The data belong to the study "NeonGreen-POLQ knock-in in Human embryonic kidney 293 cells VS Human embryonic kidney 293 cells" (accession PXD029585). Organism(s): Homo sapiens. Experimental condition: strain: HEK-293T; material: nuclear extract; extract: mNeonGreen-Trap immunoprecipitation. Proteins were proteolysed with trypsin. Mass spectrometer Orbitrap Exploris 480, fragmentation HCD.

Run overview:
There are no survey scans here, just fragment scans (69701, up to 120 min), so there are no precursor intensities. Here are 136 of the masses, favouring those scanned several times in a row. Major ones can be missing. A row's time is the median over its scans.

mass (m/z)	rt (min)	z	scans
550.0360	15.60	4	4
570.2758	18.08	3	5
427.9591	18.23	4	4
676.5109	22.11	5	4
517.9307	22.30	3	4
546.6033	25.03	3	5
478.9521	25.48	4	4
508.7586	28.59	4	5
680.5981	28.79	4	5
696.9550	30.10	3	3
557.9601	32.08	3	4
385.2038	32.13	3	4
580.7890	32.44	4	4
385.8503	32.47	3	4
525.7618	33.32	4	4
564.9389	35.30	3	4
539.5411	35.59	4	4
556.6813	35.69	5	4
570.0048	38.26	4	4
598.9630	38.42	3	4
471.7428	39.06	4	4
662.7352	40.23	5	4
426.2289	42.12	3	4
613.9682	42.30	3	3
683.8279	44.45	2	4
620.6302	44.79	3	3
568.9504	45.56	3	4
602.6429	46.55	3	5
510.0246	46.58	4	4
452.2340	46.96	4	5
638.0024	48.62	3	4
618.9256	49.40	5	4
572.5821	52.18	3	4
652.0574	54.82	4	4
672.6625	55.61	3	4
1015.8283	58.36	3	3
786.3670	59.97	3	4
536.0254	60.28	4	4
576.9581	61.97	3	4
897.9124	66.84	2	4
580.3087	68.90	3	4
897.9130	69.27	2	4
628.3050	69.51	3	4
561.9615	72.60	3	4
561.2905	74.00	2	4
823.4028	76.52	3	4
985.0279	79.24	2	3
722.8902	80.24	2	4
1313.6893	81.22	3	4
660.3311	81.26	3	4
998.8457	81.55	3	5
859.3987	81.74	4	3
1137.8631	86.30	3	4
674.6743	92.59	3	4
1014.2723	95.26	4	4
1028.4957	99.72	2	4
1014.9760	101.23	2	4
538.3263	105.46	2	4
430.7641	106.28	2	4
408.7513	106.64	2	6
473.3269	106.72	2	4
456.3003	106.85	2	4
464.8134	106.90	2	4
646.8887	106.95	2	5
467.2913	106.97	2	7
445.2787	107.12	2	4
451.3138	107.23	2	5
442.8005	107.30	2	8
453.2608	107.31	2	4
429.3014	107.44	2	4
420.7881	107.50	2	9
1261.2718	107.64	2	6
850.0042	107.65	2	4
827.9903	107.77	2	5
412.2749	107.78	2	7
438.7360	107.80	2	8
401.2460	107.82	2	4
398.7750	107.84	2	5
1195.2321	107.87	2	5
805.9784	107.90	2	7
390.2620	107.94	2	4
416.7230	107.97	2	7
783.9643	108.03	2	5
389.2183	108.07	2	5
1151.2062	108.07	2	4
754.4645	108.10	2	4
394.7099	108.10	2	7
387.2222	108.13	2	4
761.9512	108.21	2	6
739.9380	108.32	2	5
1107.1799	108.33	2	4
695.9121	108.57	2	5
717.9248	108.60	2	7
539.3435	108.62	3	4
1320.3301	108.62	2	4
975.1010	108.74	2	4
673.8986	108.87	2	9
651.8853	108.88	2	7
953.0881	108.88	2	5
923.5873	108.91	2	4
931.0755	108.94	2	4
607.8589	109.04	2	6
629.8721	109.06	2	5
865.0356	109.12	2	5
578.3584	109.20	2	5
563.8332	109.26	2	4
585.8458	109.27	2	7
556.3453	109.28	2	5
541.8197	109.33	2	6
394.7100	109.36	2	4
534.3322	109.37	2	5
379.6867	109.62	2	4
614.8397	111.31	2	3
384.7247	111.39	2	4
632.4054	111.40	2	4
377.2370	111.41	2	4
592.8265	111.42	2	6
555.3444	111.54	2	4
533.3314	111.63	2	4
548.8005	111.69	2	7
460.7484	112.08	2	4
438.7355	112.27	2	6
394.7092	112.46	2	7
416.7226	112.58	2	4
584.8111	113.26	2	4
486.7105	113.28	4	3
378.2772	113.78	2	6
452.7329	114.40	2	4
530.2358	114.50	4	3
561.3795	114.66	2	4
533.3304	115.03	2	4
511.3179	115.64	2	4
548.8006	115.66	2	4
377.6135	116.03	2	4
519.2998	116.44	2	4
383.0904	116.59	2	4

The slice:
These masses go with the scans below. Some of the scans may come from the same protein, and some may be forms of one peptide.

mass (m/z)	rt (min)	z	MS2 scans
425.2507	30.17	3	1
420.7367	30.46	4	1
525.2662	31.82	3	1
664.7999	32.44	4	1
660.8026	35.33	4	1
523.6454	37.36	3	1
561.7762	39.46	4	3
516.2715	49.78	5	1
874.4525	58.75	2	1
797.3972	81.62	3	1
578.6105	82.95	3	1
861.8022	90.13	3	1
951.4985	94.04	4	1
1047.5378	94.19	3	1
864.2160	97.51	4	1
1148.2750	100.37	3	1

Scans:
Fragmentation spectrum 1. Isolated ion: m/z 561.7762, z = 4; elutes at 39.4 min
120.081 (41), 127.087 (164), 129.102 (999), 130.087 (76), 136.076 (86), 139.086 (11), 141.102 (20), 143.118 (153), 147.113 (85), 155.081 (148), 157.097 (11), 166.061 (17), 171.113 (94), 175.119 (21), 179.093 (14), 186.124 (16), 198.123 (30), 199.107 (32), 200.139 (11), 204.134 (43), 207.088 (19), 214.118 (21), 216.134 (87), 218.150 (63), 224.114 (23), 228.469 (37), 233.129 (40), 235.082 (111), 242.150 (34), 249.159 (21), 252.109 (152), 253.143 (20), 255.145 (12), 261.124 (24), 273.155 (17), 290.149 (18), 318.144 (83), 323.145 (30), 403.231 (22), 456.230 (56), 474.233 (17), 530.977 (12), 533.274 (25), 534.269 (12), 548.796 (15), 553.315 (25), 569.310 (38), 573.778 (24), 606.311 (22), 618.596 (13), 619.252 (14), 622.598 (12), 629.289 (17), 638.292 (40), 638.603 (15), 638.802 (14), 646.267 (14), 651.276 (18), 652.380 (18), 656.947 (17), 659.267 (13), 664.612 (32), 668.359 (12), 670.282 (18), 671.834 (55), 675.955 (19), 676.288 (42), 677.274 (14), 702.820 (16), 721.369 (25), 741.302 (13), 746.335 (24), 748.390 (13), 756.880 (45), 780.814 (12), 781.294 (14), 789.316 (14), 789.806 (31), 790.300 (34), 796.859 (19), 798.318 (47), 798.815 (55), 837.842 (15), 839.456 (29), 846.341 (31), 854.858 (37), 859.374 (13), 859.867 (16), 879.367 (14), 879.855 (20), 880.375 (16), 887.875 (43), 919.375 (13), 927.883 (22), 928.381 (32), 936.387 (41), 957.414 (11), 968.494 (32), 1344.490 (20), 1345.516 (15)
What each peak is: 175.119 -> y1+ | 233.129 -> b4-NH3++ | 573.778 -> y11++ | 629.289 -> y12-H2O++ | 652.380 -> b6+ | 702.820 -> y13++ | 746.335 -> y14++ | 796.859 -> y15++
What it could be:
1. DRLPAVTSEEGGVAERDASER (very likely, 90%)
Another precursor seems to contribute: GIAVMDKEGNVLGHSR (3+, m/z 561.63): 171.113 -> b2+ | 242.150 -> b3+ | 456.230 -> y4+ | 569.310 -> y5+ | 968.494 -> y9+

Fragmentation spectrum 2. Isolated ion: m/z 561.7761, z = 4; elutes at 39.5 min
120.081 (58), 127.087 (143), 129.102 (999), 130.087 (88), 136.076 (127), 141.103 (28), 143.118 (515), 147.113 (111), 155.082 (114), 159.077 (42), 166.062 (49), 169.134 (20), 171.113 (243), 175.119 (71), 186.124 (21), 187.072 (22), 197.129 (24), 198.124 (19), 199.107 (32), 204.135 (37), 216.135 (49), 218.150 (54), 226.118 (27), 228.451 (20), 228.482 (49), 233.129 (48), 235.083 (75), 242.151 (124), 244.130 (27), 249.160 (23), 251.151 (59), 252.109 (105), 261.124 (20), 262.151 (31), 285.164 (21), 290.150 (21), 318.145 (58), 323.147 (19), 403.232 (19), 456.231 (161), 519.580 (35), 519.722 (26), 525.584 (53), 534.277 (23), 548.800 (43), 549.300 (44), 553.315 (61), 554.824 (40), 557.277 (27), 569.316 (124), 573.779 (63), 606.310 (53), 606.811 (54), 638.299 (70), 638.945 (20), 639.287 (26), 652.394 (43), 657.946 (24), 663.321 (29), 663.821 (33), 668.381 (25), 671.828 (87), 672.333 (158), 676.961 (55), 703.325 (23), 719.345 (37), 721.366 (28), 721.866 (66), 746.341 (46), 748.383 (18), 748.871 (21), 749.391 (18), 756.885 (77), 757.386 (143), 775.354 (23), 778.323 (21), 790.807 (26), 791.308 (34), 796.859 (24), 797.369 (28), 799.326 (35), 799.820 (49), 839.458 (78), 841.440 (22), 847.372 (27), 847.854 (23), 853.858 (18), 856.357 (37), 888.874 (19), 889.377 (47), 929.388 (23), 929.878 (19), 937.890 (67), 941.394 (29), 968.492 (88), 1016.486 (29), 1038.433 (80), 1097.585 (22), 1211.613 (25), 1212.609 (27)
The same precursor as scan 1 and at about the same time. Shared peaks include scan 1's y1+, y11++, y14++ and y15++.
What each peak is: 175.119 -> y1+ | 233.129 -> b4-NH3++ | 553.315 -> b5+ | 557.277 -> precursor-H2O++++ | 573.779 -> y11++ | 638.299 -> y12++ | 746.341 -> y14++ | 796.859 -> y15++ | 1212.609 -> b12+
What it could be:
1. DRLPAVTSEEGGVAERDASER (very likely, 90%)
Another precursor seems to contribute: GIAVMDKEGNVLGHSR (3+, m/z 561.63): 171.113 -> b2+ | 242.151 -> b3+ | 262.151 -> y2+ | 456.231 -> y4+ | 569.316 -> y5+ | 668.381 -> y6+ | 968.492 -> y9+ | 1211.613 -> y11+

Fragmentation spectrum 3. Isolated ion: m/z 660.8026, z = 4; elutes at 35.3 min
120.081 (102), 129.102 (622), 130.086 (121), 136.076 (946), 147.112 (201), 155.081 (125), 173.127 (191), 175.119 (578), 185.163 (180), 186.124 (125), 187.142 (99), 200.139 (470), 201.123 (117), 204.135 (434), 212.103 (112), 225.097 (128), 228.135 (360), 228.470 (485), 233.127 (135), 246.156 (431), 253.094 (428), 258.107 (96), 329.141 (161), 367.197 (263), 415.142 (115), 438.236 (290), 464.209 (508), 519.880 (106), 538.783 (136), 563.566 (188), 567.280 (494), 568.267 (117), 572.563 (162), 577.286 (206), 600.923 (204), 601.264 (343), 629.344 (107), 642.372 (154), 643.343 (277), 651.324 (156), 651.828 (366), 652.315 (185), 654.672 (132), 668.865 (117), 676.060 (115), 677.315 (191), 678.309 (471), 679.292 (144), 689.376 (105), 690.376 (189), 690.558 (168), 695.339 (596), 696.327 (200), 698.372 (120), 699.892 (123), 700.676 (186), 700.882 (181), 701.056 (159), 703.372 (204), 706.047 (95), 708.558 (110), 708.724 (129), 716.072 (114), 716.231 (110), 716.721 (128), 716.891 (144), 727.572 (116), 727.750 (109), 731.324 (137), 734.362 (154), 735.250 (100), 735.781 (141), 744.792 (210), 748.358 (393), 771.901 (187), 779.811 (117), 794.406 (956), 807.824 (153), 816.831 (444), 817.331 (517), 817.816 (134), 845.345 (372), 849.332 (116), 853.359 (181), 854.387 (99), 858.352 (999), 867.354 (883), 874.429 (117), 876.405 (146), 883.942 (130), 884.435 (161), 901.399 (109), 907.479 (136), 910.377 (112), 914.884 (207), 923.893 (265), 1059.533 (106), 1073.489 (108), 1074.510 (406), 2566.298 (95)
What each peak is: 129.102 -> y1-H2O+ | 130.086 -> y1-NH3+ | 136.076 -> immonium Y | 147.112 -> y1+ | 186.124 -> y2-H2O+ | 204.135 -> y2+ | 225.097 -> a2+ | 253.094 -> b2+ | 367.197 -> y3+ | 438.236 -> y4+ | 567.280 -> y5+ | 677.315 -> y6-H2O+ | 678.309 -> y6-NH3+ | 695.339 -> y6+ | 734.362 -> y15-NH3++ | 744.792 -> b13++ | 779.811 -> b14-NH3++ | 794.406 -> y7+ | 807.824 -> b15-H2O++ | 816.831 -> b15++ | 817.331 -> b15++ iso1 | 858.352 -> b16-H2O++ | 867.354 -> b16++ | 907.479 -> y8+ | 914.884 -> b17-H2O++ | 923.893 -> b17++
What it could be:
1. HDKDMEEDRASSSSGTIVQEAYGK (very likely, 90%)

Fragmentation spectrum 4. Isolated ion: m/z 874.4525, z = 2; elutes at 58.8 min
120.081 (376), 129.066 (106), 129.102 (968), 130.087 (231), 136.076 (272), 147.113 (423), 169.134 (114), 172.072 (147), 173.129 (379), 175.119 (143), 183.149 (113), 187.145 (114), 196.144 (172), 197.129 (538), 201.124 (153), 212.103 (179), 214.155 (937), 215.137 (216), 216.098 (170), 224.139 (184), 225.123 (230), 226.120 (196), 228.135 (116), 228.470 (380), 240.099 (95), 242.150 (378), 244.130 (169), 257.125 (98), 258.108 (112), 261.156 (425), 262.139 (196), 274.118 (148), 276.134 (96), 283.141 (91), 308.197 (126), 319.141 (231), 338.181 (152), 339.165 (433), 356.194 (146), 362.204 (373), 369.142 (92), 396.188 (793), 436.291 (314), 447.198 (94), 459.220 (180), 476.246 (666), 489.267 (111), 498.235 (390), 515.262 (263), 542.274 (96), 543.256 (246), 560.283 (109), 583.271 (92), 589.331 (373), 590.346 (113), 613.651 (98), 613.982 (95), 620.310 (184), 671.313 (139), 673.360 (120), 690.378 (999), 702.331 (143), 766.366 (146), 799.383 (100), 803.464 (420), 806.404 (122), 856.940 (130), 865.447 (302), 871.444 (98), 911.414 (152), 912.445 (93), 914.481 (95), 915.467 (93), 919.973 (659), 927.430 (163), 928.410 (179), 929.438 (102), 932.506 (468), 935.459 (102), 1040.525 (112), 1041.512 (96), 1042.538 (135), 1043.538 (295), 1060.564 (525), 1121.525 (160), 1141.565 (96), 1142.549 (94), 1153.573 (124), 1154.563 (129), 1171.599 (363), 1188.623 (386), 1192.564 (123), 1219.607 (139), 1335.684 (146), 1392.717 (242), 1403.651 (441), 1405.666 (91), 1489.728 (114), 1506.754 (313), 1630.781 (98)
What each peak is: 120.081 -> immonium F | 129.102 -> y1-H2O+ | 130.087 -> y1-NH3+ | 147.113 -> y1+ | 172.072 -> int NG | 187.145 -> int IT-CO | 197.129 -> int IT-H2O | 214.155 -> a2+ | 215.137 -> int IT | 216.098 -> int NT | 224.139 -> b2-H2O+ | 225.123 -> b2-NH3+ | 228.135 -> int LN | 240.099 -> int QE-H2O | 242.150 -> b2+ | 244.130 -> y2-NH3+ | 257.125 -> int QQ | 258.108 -> int QE | 261.156 -> y2+ | 276.134 -> int FQ | 319.141 -> int NGF | 338.181 -> b3-H2O+ | 339.165 -> b3-NH3+ | 356.194 -> b3+ | 362.204 -> y3+ | 396.188 -> b4-NH3+ | 447.198 -> int NGFQ | 459.220 -> y4-NH3+ | 476.246 -> y4+ | 542.274 -> b5-H2O+ | 543.256 -> b5-NH3+ | 560.283 -> b5+ | 589.331 -> y5+ | 671.313 -> b6-NH3+ | 690.378 -> y6+ | 803.464 -> y7+ | 865.447 -> precursor-H2O++ | 927.430 -> b8-H2O+ | 928.410 -> b8-NH3+ | 932.506 -> y8+ | 1040.525 -> b9-H2O+ | 1043.538 -> y9-NH3+ | 1060.564 -> y9+ | 1141.565 -> b10-H2O+ | 1142.549 -> b10-NH3+ | 1171.599 -> y10-NH3+ | 1188.623 -> y10+ | 1335.684 -> y11+ | 1392.717 -> y12+ | 1489.728 -> y13-NH3+ | 1506.754 -> y13+
What it could be:
1. QLNGFQQEITLNTNK (near certain, 99%)

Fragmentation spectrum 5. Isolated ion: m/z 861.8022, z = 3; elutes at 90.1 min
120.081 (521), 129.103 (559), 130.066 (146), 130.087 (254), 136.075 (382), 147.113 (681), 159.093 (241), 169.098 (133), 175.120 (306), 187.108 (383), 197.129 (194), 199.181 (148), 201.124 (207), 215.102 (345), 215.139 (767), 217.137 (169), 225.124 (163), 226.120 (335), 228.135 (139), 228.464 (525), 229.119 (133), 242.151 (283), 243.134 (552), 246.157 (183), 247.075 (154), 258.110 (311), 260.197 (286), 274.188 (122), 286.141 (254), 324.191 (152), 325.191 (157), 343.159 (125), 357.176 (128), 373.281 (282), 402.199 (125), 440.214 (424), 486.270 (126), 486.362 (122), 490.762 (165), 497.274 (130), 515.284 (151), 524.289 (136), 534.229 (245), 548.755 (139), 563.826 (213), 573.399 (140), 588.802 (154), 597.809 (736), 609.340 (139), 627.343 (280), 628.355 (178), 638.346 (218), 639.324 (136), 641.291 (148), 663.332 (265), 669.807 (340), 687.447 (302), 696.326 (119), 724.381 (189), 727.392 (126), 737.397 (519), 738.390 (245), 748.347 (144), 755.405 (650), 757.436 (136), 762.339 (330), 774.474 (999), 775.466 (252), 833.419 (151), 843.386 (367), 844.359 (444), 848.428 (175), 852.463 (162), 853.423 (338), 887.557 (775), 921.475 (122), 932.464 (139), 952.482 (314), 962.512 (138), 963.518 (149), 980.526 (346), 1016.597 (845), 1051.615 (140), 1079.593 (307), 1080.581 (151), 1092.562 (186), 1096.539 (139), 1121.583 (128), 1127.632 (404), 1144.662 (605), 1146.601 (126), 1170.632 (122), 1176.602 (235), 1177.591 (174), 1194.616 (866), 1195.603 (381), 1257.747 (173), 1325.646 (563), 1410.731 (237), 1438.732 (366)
What each peak is: 129.103 -> y1-H2O+ | 130.087 -> y1-NH3+ | 147.113 -> y1+ | 187.108 -> int VD-CO | 201.124 -> int IS | 215.102 -> int VD | 215.139 -> a2+ | 225.124 -> b2-H2O+ | 226.120 -> int QP | 228.135 -> int QV | 229.119 -> int VE | 242.151 -> int LQ | 243.134 -> b2+ | 247.075 -> int DM | 258.110 -> int QE | 260.197 -> y2+ | 324.191 -> b3-H2O+ | 343.159 -> int QVD | 373.281 -> y3+ | 402.199 -> int ISNS | 440.214 -> int PQVD | 486.362 -> y4+ | 490.762 -> b8++ | 563.826 -> y10-H2O++ | 573.399 -> y5+ | 588.802 -> b10-H2O++ | 597.809 -> b10++ | 609.340 -> b5-H2O+ | 627.343 -> b5+ | 663.332 -> b11++ | 687.447 -> y6+ | 737.397 -> b6-H2O+ | 738.390 -> b6-NH3+ | 755.405 -> b6+ | 757.436 -> y7-NH3+ | 774.474 -> y7+ | 848.428 -> b14++ | 852.463 -> b7+ | 887.557 -> y8+ | 962.512 -> b8-H2O+ | 963.518 -> b8-H2O+ iso1 | 980.526 -> b8+ | 1016.597 -> y9+ | 1079.593 -> b9+ | 1096.539 -> b19-H2O++ | 1127.632 -> y10-NH3+ | 1144.662 -> y10+ | 1170.632 -> y20++ | 1176.602 -> b10-H2O+ | 1177.591 -> b10-NH3+ | 1194.616 -> b10+ | 1257.747 -> y11+ | 1325.646 -> b11+ | 1438.732 -> b12+
What it could be:
1. ELVERQPQVDMLQEISNSLLIK via the M+1 peak (near certain, 99%)

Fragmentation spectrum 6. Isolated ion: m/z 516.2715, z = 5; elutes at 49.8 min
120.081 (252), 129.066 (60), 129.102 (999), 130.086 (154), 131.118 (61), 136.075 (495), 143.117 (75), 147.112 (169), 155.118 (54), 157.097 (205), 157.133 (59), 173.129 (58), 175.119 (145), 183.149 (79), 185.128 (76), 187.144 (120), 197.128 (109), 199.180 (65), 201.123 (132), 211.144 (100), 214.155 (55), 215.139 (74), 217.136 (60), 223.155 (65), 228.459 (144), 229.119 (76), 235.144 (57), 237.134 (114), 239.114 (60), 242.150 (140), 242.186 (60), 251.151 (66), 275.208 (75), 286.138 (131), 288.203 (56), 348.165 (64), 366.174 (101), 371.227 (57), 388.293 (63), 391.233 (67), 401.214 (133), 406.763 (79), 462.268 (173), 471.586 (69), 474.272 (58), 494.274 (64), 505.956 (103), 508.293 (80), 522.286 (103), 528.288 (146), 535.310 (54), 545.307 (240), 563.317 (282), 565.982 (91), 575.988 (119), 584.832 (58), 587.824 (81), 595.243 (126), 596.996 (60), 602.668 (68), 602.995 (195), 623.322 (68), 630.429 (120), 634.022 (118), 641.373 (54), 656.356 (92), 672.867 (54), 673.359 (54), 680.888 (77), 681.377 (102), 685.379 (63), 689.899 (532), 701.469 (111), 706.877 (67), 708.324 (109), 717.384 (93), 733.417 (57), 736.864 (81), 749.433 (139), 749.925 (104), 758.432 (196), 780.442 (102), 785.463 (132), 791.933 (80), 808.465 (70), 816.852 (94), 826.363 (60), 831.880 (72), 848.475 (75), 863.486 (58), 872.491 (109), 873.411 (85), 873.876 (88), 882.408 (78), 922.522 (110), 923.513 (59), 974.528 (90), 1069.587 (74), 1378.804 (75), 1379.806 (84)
What each peak is: 129.102 -> y1-H2O+ | 130.086 -> y1-NH3+ | 136.075 -> immonium Y | 147.112 -> y1+ | 275.208 -> y2+ | 388.293 -> y3+ | 630.429 -> y5+ | 672.867 -> y11++ | 701.469 -> y6+ | 831.880 -> b14++ | 873.411 -> b15-H2O++ | 873.876 -> b15-NH3++ | 882.408 -> b15++
What it could be:
1. LYREDGSGQQVHYETLALELKK (very likely, 90%)
Another precursor seems to contribute: KYVATLGVEVHPLVFHTNRGPIK (5+, m/z 515.90): 391.233 -> b3+ | 462.268 -> b4+ | 563.317 -> b5+ | 785.463 -> y7+ | 922.522 -> y8+ | 1069.587 -> y9+ | 1378.804 -> y12+

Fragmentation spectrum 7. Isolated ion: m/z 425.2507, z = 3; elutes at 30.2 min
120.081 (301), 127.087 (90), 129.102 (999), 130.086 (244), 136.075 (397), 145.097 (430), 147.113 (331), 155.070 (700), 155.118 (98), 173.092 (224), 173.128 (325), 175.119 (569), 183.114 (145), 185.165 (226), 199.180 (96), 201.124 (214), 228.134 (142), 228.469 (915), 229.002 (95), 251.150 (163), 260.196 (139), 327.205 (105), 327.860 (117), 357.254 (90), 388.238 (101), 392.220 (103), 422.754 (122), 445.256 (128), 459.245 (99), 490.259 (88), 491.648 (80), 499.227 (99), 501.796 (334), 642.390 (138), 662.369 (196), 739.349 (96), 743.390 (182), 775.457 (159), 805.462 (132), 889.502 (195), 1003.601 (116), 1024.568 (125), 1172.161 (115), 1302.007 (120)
What each peak is: 129.102 -> y1-H2O+ | 130.086 -> y1-NH3+ | 145.097 -> a2+ | 147.113 -> y1+ | 173.092 -> b2+ | 260.196 -> y2+ | 327.205 -> int VLN | 388.238 -> y6++ | 445.256 -> y7++ | 501.796 -> y8++ | 662.369 -> y5+ | 775.457 -> y6+ | 889.502 -> y7+
What it could be:
1. ATVLNLHQHLK (near certain, 99%)

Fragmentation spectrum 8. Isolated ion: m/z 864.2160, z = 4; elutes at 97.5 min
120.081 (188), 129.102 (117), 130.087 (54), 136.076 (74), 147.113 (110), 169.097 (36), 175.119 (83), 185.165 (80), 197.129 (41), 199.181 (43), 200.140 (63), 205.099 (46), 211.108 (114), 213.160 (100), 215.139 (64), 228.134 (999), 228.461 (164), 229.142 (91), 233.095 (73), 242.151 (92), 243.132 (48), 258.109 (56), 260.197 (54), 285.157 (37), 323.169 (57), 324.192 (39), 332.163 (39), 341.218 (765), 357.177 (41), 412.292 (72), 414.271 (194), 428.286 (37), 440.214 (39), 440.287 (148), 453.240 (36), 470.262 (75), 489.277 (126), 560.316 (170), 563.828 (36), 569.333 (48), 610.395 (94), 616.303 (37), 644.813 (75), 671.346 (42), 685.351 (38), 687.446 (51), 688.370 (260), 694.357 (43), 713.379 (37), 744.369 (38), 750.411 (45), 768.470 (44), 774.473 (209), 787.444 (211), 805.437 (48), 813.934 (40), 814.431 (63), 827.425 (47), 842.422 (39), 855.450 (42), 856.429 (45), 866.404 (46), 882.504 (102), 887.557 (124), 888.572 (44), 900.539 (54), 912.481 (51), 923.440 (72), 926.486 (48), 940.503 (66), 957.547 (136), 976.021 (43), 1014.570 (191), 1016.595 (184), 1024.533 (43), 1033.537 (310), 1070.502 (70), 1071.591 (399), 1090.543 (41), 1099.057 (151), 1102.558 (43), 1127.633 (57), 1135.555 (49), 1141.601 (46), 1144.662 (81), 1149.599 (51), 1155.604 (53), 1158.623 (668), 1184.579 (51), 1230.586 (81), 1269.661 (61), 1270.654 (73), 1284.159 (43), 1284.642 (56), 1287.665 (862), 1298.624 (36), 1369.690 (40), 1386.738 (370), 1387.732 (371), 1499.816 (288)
What each peak is: 129.102 -> y1-H2O+ | 130.087 -> y1-NH3+ | 147.113 -> y1+ | 215.139 -> a2+ | 243.132 -> b2+ | 260.197 -> y2+ | 563.828 -> y10-H2O++ | 687.446 -> y6+ | 744.369 -> b6+ | 774.473 -> y7+ | 813.934 -> b13++ | 814.431 -> b13++ iso1 | 856.429 -> b21+++ | 887.557 -> y8+ | 926.486 -> b15++ | 976.021 -> b16++ | 1016.595 -> y9+ | 1024.533 -> b17-H2O++ | 1033.537 -> b17++ | 1090.543 -> b18-NH3++ | 1099.057 -> b18++ | 1127.633 -> y10-NH3+ | 1144.662 -> y10+ | 1155.604 -> b19++ | 1284.159 -> b21++
What it could be:
1. ELMQLEKELVERQPQVDMLQEISNSLLIK (near certain, 99%)
Another precursor seems to contribute: IIPPQPM(+15.99)EGLGFLDALNSAPVPGIK (3+, m/z 864.14): 414.271 -> y4+ | 610.395 -> y6+ | 882.504 -> y9+ | 1149.599 -> b11+

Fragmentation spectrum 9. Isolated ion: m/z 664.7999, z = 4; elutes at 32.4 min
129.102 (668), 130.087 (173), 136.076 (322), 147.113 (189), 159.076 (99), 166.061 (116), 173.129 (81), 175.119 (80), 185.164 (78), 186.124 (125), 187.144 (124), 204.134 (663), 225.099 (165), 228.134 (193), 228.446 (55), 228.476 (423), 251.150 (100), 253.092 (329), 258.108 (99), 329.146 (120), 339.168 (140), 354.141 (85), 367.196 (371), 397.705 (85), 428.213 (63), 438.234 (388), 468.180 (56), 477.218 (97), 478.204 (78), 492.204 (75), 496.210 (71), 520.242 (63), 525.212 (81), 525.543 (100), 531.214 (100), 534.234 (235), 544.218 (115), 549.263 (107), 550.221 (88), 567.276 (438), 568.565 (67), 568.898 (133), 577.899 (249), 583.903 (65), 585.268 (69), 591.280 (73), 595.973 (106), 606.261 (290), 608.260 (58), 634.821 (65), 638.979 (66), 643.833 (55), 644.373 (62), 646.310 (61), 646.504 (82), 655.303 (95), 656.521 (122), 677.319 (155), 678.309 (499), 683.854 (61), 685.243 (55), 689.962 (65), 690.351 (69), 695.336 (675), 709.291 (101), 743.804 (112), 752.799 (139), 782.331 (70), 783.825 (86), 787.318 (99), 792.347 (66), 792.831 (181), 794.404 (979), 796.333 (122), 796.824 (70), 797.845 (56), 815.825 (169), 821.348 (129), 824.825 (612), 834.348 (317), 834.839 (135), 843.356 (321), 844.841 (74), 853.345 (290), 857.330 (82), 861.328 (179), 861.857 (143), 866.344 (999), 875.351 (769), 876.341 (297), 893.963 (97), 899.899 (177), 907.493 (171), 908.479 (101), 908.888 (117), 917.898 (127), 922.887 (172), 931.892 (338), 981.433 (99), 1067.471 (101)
Against scan 3, this peptide measures about 15.99 Da heavier. Shared peaks include that scan's y1+, y2+, y3+, y4+, y5+, y6+, y7+ and y8+. Moved by the same mass, divided by the ion's charge: scan 3's b13++ to 752.799, b15++ to 824.825, b16++ to 875.351, b17++ to 931.892.
What each peak is: 129.102 -> y1-H2O+ | 130.087 -> y1-NH3+ | 136.076 -> immonium Y | 147.113 -> y1+ | 159.076 -> int AS | 186.124 -> y2-H2O+ | 204.134 -> y2+ | 225.099 -> a2+ | 228.134 -> int VQ | 253.092 -> b2+ | 258.108 -> int QE | 329.146 -> int QEA | 339.168 -> y6-H2O++ | 367.196 -> y3+ | 397.705 -> y7++ | 428.213 -> int VQEA | 438.234 -> y4+ | 478.204 -> b4-H2O+ | 492.204 -> int QEAY | 496.210 -> b4+ | 531.214 -> b14+++ | 549.263 -> y5-H2O+ | 550.221 -> b15+++ | 567.276 -> y5+ | 583.903 -> b16+++ | 677.319 -> y6-H2O+ | 678.309 -> y6-NH3+ | 695.336 -> y6+ | 709.291 -> b12++ | 752.799 -> b13++ | 787.318 -> b14-H2O++ | 794.404 -> y7+ | 815.825 -> b15-H2O++ | 824.825 -> b15++ | 866.344 -> b16-H2O++ | 875.351 -> b16++ | 907.493 -> y8+ | 922.887 -> b17-H2O++ | 931.892 -> b17++ | 981.433 -> b18++
What it could be:
1. HDKDM(+15.99)EEDRASSSSGTIVQEAYGK (near certain, 99%)

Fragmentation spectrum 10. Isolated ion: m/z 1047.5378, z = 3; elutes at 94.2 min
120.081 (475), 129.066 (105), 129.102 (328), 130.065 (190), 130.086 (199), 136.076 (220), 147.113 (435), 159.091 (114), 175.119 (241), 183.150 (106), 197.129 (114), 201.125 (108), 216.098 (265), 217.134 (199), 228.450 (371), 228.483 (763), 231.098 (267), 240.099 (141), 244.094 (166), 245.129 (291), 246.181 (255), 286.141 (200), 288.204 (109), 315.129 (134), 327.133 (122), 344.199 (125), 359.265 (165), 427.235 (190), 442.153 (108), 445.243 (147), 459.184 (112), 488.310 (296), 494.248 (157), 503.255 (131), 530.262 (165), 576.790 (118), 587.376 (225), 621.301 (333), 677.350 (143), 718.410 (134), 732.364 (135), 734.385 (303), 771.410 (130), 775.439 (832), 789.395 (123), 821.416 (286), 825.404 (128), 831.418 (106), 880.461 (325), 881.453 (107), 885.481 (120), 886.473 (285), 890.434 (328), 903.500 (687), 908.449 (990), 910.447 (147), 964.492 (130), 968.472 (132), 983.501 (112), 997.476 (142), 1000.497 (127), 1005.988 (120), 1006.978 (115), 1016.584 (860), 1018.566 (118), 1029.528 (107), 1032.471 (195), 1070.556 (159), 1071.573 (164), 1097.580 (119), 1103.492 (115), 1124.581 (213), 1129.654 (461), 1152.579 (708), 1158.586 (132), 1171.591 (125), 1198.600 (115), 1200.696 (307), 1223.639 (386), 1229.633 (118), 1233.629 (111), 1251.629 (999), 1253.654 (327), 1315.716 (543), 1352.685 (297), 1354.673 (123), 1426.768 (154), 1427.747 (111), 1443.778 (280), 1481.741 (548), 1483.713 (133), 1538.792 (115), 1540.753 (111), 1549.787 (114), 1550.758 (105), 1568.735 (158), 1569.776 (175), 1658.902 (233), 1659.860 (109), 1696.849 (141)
What each peak is: 120.081 -> immonium F | 129.102 -> y1-H2O+ | 130.086 -> y1-NH3+ | 136.076 -> immonium Y | 147.113 -> y1+ | 201.125 -> int LS | 216.098 -> int SQ | 217.134 -> int PF-CO | 231.098 -> int TE | 244.094 -> int QD | 245.129 -> int PF | 246.181 -> y2+ | 315.129 -> int QDA | 344.199 -> int PFV | 359.265 -> y3+ | 445.243 -> int PFVT | 459.184 -> int SQQD | 488.310 -> y4+ | 494.248 -> b9-H2O++ | 503.255 -> b9++ | 576.790 -> b10++ | 587.376 -> y5+ | 621.301 -> b5+ | 718.410 -> y6+ | 732.364 -> b13-H2O++ | 734.385 -> b6+ | 775.439 -> y7+ | 821.416 -> b7+ | 885.481 -> y8-H2O+ | 886.473 -> y8-NH3+ | 890.434 -> b8-H2O+ | 903.500 -> y8+ | 908.449 -> b8+ | 997.476 -> b18-NH3++ | 1005.988 -> b18++ | 1016.584 -> y9+ | 1124.581 -> a10+ | 1129.654 -> y10+ | 1152.579 -> b10+ | 1200.696 -> y11+ | 1223.639 -> a11+ | 1233.629 -> b11-H2O+ | 1251.629 -> b11+ | 1315.716 -> y12+ | 1352.685 -> b12+ | 1426.768 -> y13-NH3+ | 1443.778 -> y13+ | 1481.741 -> b13+ | 1550.758 -> b14-H2O+ | 1568.735 -> b14+ | 1658.902 -> y15+ | 1696.849 -> b15+
What it could be:
1. ARYTELSSPFVTESQQDALLQGMVELVK via the M+1 peak (near certain, 99%)

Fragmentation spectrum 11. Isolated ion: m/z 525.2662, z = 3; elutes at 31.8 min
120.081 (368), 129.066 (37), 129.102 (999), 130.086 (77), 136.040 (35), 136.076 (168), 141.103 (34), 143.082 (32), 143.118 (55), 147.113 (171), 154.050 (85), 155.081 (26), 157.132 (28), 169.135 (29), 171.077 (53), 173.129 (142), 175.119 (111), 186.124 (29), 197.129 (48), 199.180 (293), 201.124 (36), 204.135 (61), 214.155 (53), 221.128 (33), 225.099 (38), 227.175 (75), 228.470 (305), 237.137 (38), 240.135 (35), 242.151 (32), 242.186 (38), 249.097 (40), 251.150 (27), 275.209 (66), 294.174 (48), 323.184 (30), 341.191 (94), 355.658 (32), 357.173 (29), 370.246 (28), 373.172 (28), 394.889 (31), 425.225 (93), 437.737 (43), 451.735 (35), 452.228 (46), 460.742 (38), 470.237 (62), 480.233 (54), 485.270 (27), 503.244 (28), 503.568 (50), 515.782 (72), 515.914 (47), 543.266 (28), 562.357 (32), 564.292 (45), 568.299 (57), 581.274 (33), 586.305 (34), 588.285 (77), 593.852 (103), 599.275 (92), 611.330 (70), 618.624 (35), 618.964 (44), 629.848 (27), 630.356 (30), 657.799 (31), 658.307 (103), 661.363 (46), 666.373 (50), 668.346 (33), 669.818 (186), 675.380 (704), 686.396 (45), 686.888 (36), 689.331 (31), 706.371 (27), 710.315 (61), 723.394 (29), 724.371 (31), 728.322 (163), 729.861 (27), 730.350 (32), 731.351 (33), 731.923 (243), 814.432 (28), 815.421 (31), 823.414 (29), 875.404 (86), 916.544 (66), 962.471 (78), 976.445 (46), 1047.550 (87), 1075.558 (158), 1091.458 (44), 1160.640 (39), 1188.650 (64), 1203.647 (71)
What each peak is: 120.081 -> immonium F | 129.102 -> y1-H2O+ | 130.086 -> y1-NH3+ | 147.113 -> y1+ | 186.124 -> y2-H2O+ | 204.135 -> y2+ | 242.186 -> b2+ | 323.184 -> y3-H2O+ | 341.191 -> y3+ | 355.658 -> y6-H2O++ | 370.246 -> b3+ | 452.228 -> y4-H2O+ | 470.237 -> y4+ | 581.274 -> y5-H2O+ | 599.275 -> y5+ | 657.799 -> y11-H2O++ | 710.315 -> y6-H2O+ | 728.322 -> y6+ | 875.404 -> y7+ | 976.445 -> y8+ | 1091.458 -> y9+
What it could be:
1. IKQLDTFEEEHGK (near certain, 99%)

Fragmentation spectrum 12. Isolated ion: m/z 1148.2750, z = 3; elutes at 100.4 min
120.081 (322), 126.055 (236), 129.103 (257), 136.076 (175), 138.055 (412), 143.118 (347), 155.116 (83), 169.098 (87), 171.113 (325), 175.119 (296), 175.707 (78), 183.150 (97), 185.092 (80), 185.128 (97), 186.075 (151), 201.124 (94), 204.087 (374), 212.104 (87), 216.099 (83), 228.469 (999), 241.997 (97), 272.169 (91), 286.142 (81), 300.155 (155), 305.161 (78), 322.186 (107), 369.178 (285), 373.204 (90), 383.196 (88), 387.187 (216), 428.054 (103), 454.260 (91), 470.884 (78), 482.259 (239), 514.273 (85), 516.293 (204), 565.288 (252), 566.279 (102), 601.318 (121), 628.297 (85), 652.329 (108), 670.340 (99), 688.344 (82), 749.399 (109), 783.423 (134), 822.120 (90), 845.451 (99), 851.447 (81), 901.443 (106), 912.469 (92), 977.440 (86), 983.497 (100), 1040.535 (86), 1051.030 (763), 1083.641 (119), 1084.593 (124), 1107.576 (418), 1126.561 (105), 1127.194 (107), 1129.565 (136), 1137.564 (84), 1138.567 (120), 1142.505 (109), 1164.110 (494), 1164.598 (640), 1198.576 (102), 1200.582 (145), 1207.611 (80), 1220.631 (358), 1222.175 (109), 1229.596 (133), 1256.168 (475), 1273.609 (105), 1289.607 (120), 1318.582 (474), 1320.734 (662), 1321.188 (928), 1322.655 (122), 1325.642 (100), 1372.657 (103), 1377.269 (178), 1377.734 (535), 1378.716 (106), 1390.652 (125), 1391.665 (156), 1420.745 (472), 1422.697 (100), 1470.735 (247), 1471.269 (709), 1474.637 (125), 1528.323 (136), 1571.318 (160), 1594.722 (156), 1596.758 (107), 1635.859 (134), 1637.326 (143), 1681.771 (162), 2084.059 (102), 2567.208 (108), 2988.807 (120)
What each peak is: 136.076 -> immonium Y | 143.118 -> a2+ | 171.113 -> b2+ | 175.119 -> y1+ | 300.155 -> b3+ | 369.178 -> b4-H2O+ | 387.187 -> b4+ | 482.259 -> b5-H2O+ | 516.293 -> y4+ | 601.318 -> b6+ | 670.340 -> b7-H2O+ | 688.344 -> b7+ | 783.423 -> b8-H2O+ | 845.451 -> y7+ | 912.469 -> b9-H2O+ | 983.497 -> b10-H2O+ | 1051.030 -> y18++ | 1107.576 -> y19++ | 1164.110 -> y20++ | 1200.582 -> y10+ | 1220.631 -> y21++ | 1256.168 -> y22++ | 1420.745 -> y25++ | 1470.735 -> y13+ | 1471.269 -> y26++ | 1571.318 -> y28++ | 1635.859 -> y29++
What it could be:
1. AVESITSLEAIIIPYRVDVGNPEESLEMPLR via the M+2 peak (near certain, 99%)

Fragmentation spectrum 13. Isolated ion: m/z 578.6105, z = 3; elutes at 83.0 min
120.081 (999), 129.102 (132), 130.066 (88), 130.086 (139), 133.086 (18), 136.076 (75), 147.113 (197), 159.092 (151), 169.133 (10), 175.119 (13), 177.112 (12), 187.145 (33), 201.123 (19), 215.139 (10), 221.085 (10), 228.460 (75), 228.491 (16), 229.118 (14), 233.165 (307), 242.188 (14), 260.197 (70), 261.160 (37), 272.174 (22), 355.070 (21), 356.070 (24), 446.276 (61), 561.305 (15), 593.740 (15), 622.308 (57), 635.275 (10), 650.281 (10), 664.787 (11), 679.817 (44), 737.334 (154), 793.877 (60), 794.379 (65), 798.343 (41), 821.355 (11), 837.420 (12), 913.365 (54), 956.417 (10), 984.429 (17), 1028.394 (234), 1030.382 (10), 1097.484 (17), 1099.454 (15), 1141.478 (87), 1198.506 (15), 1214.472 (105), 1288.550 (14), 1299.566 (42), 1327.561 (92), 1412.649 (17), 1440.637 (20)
What each peak is: 120.081 -> immonium F | 129.102 -> y1-H2O+ | 130.086 -> y1-NH3+ | 136.076 -> immonium Y | 147.113 -> y1+ | 159.092 -> immonium W | 201.123 -> int LD-CO | 229.118 -> int LD | 233.165 -> a2+ | 242.188 -> y2-H2O+ | 260.197 -> y2+ | 261.160 -> b2+ | 446.276 -> y3+ | 561.305 -> y4+ | 622.308 -> y9++ | 679.817 -> y10++ | 737.334 -> y11++ | 793.877 -> y12++ | 794.379 -> y12++ iso1 | 837.420 -> y6+ | 1288.550 -> b10+
What it could be:
1. FLDDYSRFEDWLK (near certain, 99%)

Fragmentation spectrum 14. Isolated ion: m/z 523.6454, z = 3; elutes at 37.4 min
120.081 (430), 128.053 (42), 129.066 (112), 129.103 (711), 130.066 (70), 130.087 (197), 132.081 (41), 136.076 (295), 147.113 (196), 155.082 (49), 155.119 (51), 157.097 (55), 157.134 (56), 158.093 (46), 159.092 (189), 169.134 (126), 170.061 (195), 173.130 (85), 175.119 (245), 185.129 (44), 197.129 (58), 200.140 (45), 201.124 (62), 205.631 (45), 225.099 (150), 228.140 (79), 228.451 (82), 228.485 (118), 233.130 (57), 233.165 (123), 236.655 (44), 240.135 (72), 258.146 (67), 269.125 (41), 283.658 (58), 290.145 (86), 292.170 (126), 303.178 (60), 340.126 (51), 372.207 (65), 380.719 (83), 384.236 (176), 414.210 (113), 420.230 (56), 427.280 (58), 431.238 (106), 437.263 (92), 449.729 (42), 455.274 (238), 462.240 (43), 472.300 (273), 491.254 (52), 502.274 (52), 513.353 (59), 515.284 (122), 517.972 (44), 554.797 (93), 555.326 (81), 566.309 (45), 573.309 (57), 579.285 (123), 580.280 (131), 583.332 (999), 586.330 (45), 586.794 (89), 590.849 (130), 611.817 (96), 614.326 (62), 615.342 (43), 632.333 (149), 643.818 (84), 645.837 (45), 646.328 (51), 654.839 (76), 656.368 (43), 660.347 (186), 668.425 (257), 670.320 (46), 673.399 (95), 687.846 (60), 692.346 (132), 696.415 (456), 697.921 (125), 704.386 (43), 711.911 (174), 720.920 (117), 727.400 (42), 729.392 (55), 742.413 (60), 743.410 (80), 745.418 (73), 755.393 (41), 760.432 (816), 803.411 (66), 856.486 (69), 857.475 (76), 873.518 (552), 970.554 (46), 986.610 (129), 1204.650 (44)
What each peak is: 129.103 -> y1-H2O+ | 130.066 -> y2-NH3++ | 130.087 -> y1-NH3+ | 147.113 -> y1+ | 173.130 -> int LS-CO | 201.124 -> int LS | 228.140 -> b4++ | 258.146 -> y2-H2O+ | 283.658 -> b5-NH3++ | 292.170 -> b5++ | 380.719 -> y6++ | 384.236 -> b3+ | 427.280 -> a4+ | 437.263 -> y7++ | 455.274 -> b4+ | 517.972 -> precursor-NH3+++ | 566.309 -> b5-NH3+ | 583.332 -> b5+ | 590.849 -> b10++ | 656.368 -> y5-NH3+ | 668.425 -> a6+ | 673.399 -> y5+ | 696.415 -> b6+ | 711.911 -> b12++ | 743.410 -> y6-NH3+ | 760.432 -> y6+ | 856.486 -> y7-NH3+ | 873.518 -> y7+ | 986.610 -> y8+
What it could be:
1. RLNAQILSQRIEK (near certain, 99%)

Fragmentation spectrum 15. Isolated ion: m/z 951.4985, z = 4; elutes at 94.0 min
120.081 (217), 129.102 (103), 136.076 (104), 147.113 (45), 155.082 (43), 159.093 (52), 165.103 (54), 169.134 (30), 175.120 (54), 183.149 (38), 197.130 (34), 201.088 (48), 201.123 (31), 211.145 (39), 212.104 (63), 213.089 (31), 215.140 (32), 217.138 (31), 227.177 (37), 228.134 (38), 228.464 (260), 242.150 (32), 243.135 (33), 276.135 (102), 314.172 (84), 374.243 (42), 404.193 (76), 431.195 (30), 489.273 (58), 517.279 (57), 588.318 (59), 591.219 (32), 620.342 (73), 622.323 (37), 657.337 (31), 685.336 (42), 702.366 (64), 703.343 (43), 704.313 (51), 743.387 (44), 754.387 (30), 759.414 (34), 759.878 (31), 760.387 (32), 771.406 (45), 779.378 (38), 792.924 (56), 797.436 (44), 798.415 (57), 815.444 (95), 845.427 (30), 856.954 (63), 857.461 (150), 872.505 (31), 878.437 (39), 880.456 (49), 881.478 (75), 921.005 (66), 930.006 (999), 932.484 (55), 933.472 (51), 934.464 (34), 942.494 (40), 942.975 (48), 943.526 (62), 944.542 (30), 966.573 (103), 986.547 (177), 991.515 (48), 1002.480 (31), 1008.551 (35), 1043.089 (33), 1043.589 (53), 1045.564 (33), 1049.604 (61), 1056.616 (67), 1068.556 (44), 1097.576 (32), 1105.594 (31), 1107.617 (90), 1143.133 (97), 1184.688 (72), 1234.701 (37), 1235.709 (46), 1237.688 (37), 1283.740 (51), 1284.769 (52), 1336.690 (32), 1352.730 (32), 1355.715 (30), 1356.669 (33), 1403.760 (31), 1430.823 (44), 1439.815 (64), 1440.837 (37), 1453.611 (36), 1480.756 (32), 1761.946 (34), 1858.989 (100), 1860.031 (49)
What each peak is: 120.081 -> immonium F | 129.102 -> y1-H2O+ | 147.113 -> y1+ | 183.149 -> int LP-CO | 201.088 -> int AE | 201.123 -> int IS | 211.145 -> int LP | 215.140 -> int EI-CO | 227.177 -> int IL | 228.134 -> int NI | 242.150 -> int QL | 243.135 -> int EI | 276.135 -> b2+ | 314.172 -> int LAE | 374.243 -> y3+ | 404.193 -> b3+ | 489.273 -> y4+ | 517.279 -> b4+ | 588.318 -> b5+ | 620.342 -> y16+++ | 622.323 -> int PPALQD | 685.336 -> b6-NH3+ | 702.366 -> b6+ | 754.387 -> y6+ | 797.436 -> y13++ | 798.415 -> b7-NH3+ | 815.444 -> b7+ | 881.478 -> y15++ | 921.005 -> y16-H2O++ | 930.006 -> y16++ | 986.547 -> y17++ | 1043.089 -> y18++ | 1043.589 -> y18++ iso1 | 1105.594 -> b30+++ | 1107.617 -> y19++ | 1143.133 -> y20++ | 1237.688 -> y10+ | 1352.730 -> y11+ | 1480.756 -> y12+ | 1761.946 -> y15+ | 1858.989 -> y16+
What it could be:
1. FQQLANISMSGNNLAEILPPALQDIKELQHDVQK (near certain, 99%)

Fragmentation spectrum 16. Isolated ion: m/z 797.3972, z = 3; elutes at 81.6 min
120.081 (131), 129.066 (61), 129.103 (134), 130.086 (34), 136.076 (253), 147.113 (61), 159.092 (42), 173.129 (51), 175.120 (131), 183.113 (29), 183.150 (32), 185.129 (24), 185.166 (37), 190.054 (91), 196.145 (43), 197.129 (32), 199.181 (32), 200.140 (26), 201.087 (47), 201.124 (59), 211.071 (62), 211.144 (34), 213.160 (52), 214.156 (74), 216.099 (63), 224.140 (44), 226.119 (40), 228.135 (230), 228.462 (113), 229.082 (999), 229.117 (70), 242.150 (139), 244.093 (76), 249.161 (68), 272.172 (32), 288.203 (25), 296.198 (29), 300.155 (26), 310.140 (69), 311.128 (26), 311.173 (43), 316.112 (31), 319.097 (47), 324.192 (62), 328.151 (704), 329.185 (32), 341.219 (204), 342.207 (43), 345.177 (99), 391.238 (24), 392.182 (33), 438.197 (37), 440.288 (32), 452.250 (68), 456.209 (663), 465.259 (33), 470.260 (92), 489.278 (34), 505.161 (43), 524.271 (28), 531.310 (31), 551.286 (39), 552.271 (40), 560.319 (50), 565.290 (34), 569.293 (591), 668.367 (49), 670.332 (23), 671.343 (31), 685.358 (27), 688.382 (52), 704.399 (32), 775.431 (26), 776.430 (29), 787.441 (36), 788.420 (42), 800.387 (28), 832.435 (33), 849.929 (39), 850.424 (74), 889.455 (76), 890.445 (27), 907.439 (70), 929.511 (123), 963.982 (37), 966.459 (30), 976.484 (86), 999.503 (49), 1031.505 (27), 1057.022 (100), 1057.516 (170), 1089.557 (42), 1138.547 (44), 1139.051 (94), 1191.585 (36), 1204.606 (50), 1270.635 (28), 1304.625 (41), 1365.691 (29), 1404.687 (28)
What each peak is: 129.103 -> y1-H2O+ | 130.086 -> y1-NH3+ | 147.113 -> y1+ | 159.092 -> immonium W | 173.129 -> a2+ | 183.113 -> b2-H2O+ | 201.124 -> b2+ | 311.173 -> b3-H2O+ | 329.185 -> b3+ | 391.238 -> y3+ | 465.259 -> y8++ | 685.358 -> b6+ | 704.399 -> y6+ | 929.511 -> y8+ | 1031.505 -> y17++ | 1139.051 -> y19++ | 1304.625 -> y11+
What it could be:
1. ISQLQDSWKDMEPQLAEMIK (very likely, 90%)

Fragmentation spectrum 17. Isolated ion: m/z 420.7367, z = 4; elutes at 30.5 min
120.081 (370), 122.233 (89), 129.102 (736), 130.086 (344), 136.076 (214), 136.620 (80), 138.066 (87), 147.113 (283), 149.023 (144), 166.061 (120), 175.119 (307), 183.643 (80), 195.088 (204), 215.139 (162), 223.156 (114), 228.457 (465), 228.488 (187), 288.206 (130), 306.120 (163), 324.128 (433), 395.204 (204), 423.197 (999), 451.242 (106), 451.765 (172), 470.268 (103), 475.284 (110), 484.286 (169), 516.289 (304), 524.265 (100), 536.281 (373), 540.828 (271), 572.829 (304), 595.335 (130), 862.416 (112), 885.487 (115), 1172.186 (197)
What each peak is: 129.102 -> y1-H2O+ | 130.086 -> y1-NH3+ | 147.113 -> y1+ | 195.088 -> b2+ | 306.120 -> b3-H2O+ | 324.128 -> b3+ | 395.204 -> a4+ | 423.197 -> b4+ | 451.765 -> y7++ | 484.286 -> y8-CH4SO++ | 516.289 -> y8++ | 536.281 -> b5+ | 540.828 -> y9-CH4SO++ | 572.829 -> y9++ | 885.487 -> y7-NH3+
What it could be:
1. HGEVILENIRPM(+15.99)KK (near certain, 99%)

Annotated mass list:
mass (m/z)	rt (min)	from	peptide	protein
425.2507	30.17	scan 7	ATVLNLHQHLK	SYNE2
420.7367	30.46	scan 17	HGEVILENIRPM(+15.99)KK	SYNE2
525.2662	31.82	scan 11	IKQLDTFEEEHGK	SYNE2
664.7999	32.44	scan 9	HDKDM(+15.99)EEDRASSSSGTIVQEAYGK	SYNE2
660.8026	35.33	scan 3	HDKDMEEDRASSSSGTIVQEAYGK	SYNE2
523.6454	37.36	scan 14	RLNAQILSQRIEK	SYNE2
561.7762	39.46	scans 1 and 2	DRLPAVTSEEGGVAERDASER	SYNE2
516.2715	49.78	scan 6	LYREDGSGQQVHYETLALELKK	SYNE2
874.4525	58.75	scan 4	QLNGFQQEITLNTNK	SYNE2
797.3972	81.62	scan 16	ISQLQDSWKDMEPQLAEMIK	SYNE2
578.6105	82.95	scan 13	FLDDYSRFEDWLK	SYNE2 (or a close relative)
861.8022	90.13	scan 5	ELVERQPQVDMLQEISNSLLIK via the M+1 peak	SYNE2
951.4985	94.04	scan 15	FQQLANISMSGNNLAEILPPALQDIKELQHDVQK	SYNE2
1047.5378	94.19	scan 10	ARYTELSSPFVTESQQDALLQGMVELVK via the M+1 peak	SYNE2
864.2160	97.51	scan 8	ELMQLEKELVERQPQVDMLQEISNSLLIK	SYNE2
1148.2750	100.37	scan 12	AVESITSLEAIIIPYRVDVGNPEESLEMPLR via the M+2 peak	SYNE2

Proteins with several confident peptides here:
- Scans 1, 2, 3, 4, 5, 6, 7, 8, 9, 10, 11, 12, 13, 14, 15, 16 and 17: 15 peptides of Nesprin-2 (SYNE2, Q8WXH0). These scans cover residues 3035-3047, 3081-3093, 3268-3298, 3929-3942, 4062-4072, 4081-4101, 4146-4169, 4556-4577, 4725-4752, 5408-5441, 5784-5803, 6141-6153, 6285-6299 and 6705-6733 of its 6885 residues. 1 of the peptides could also come from a close relative.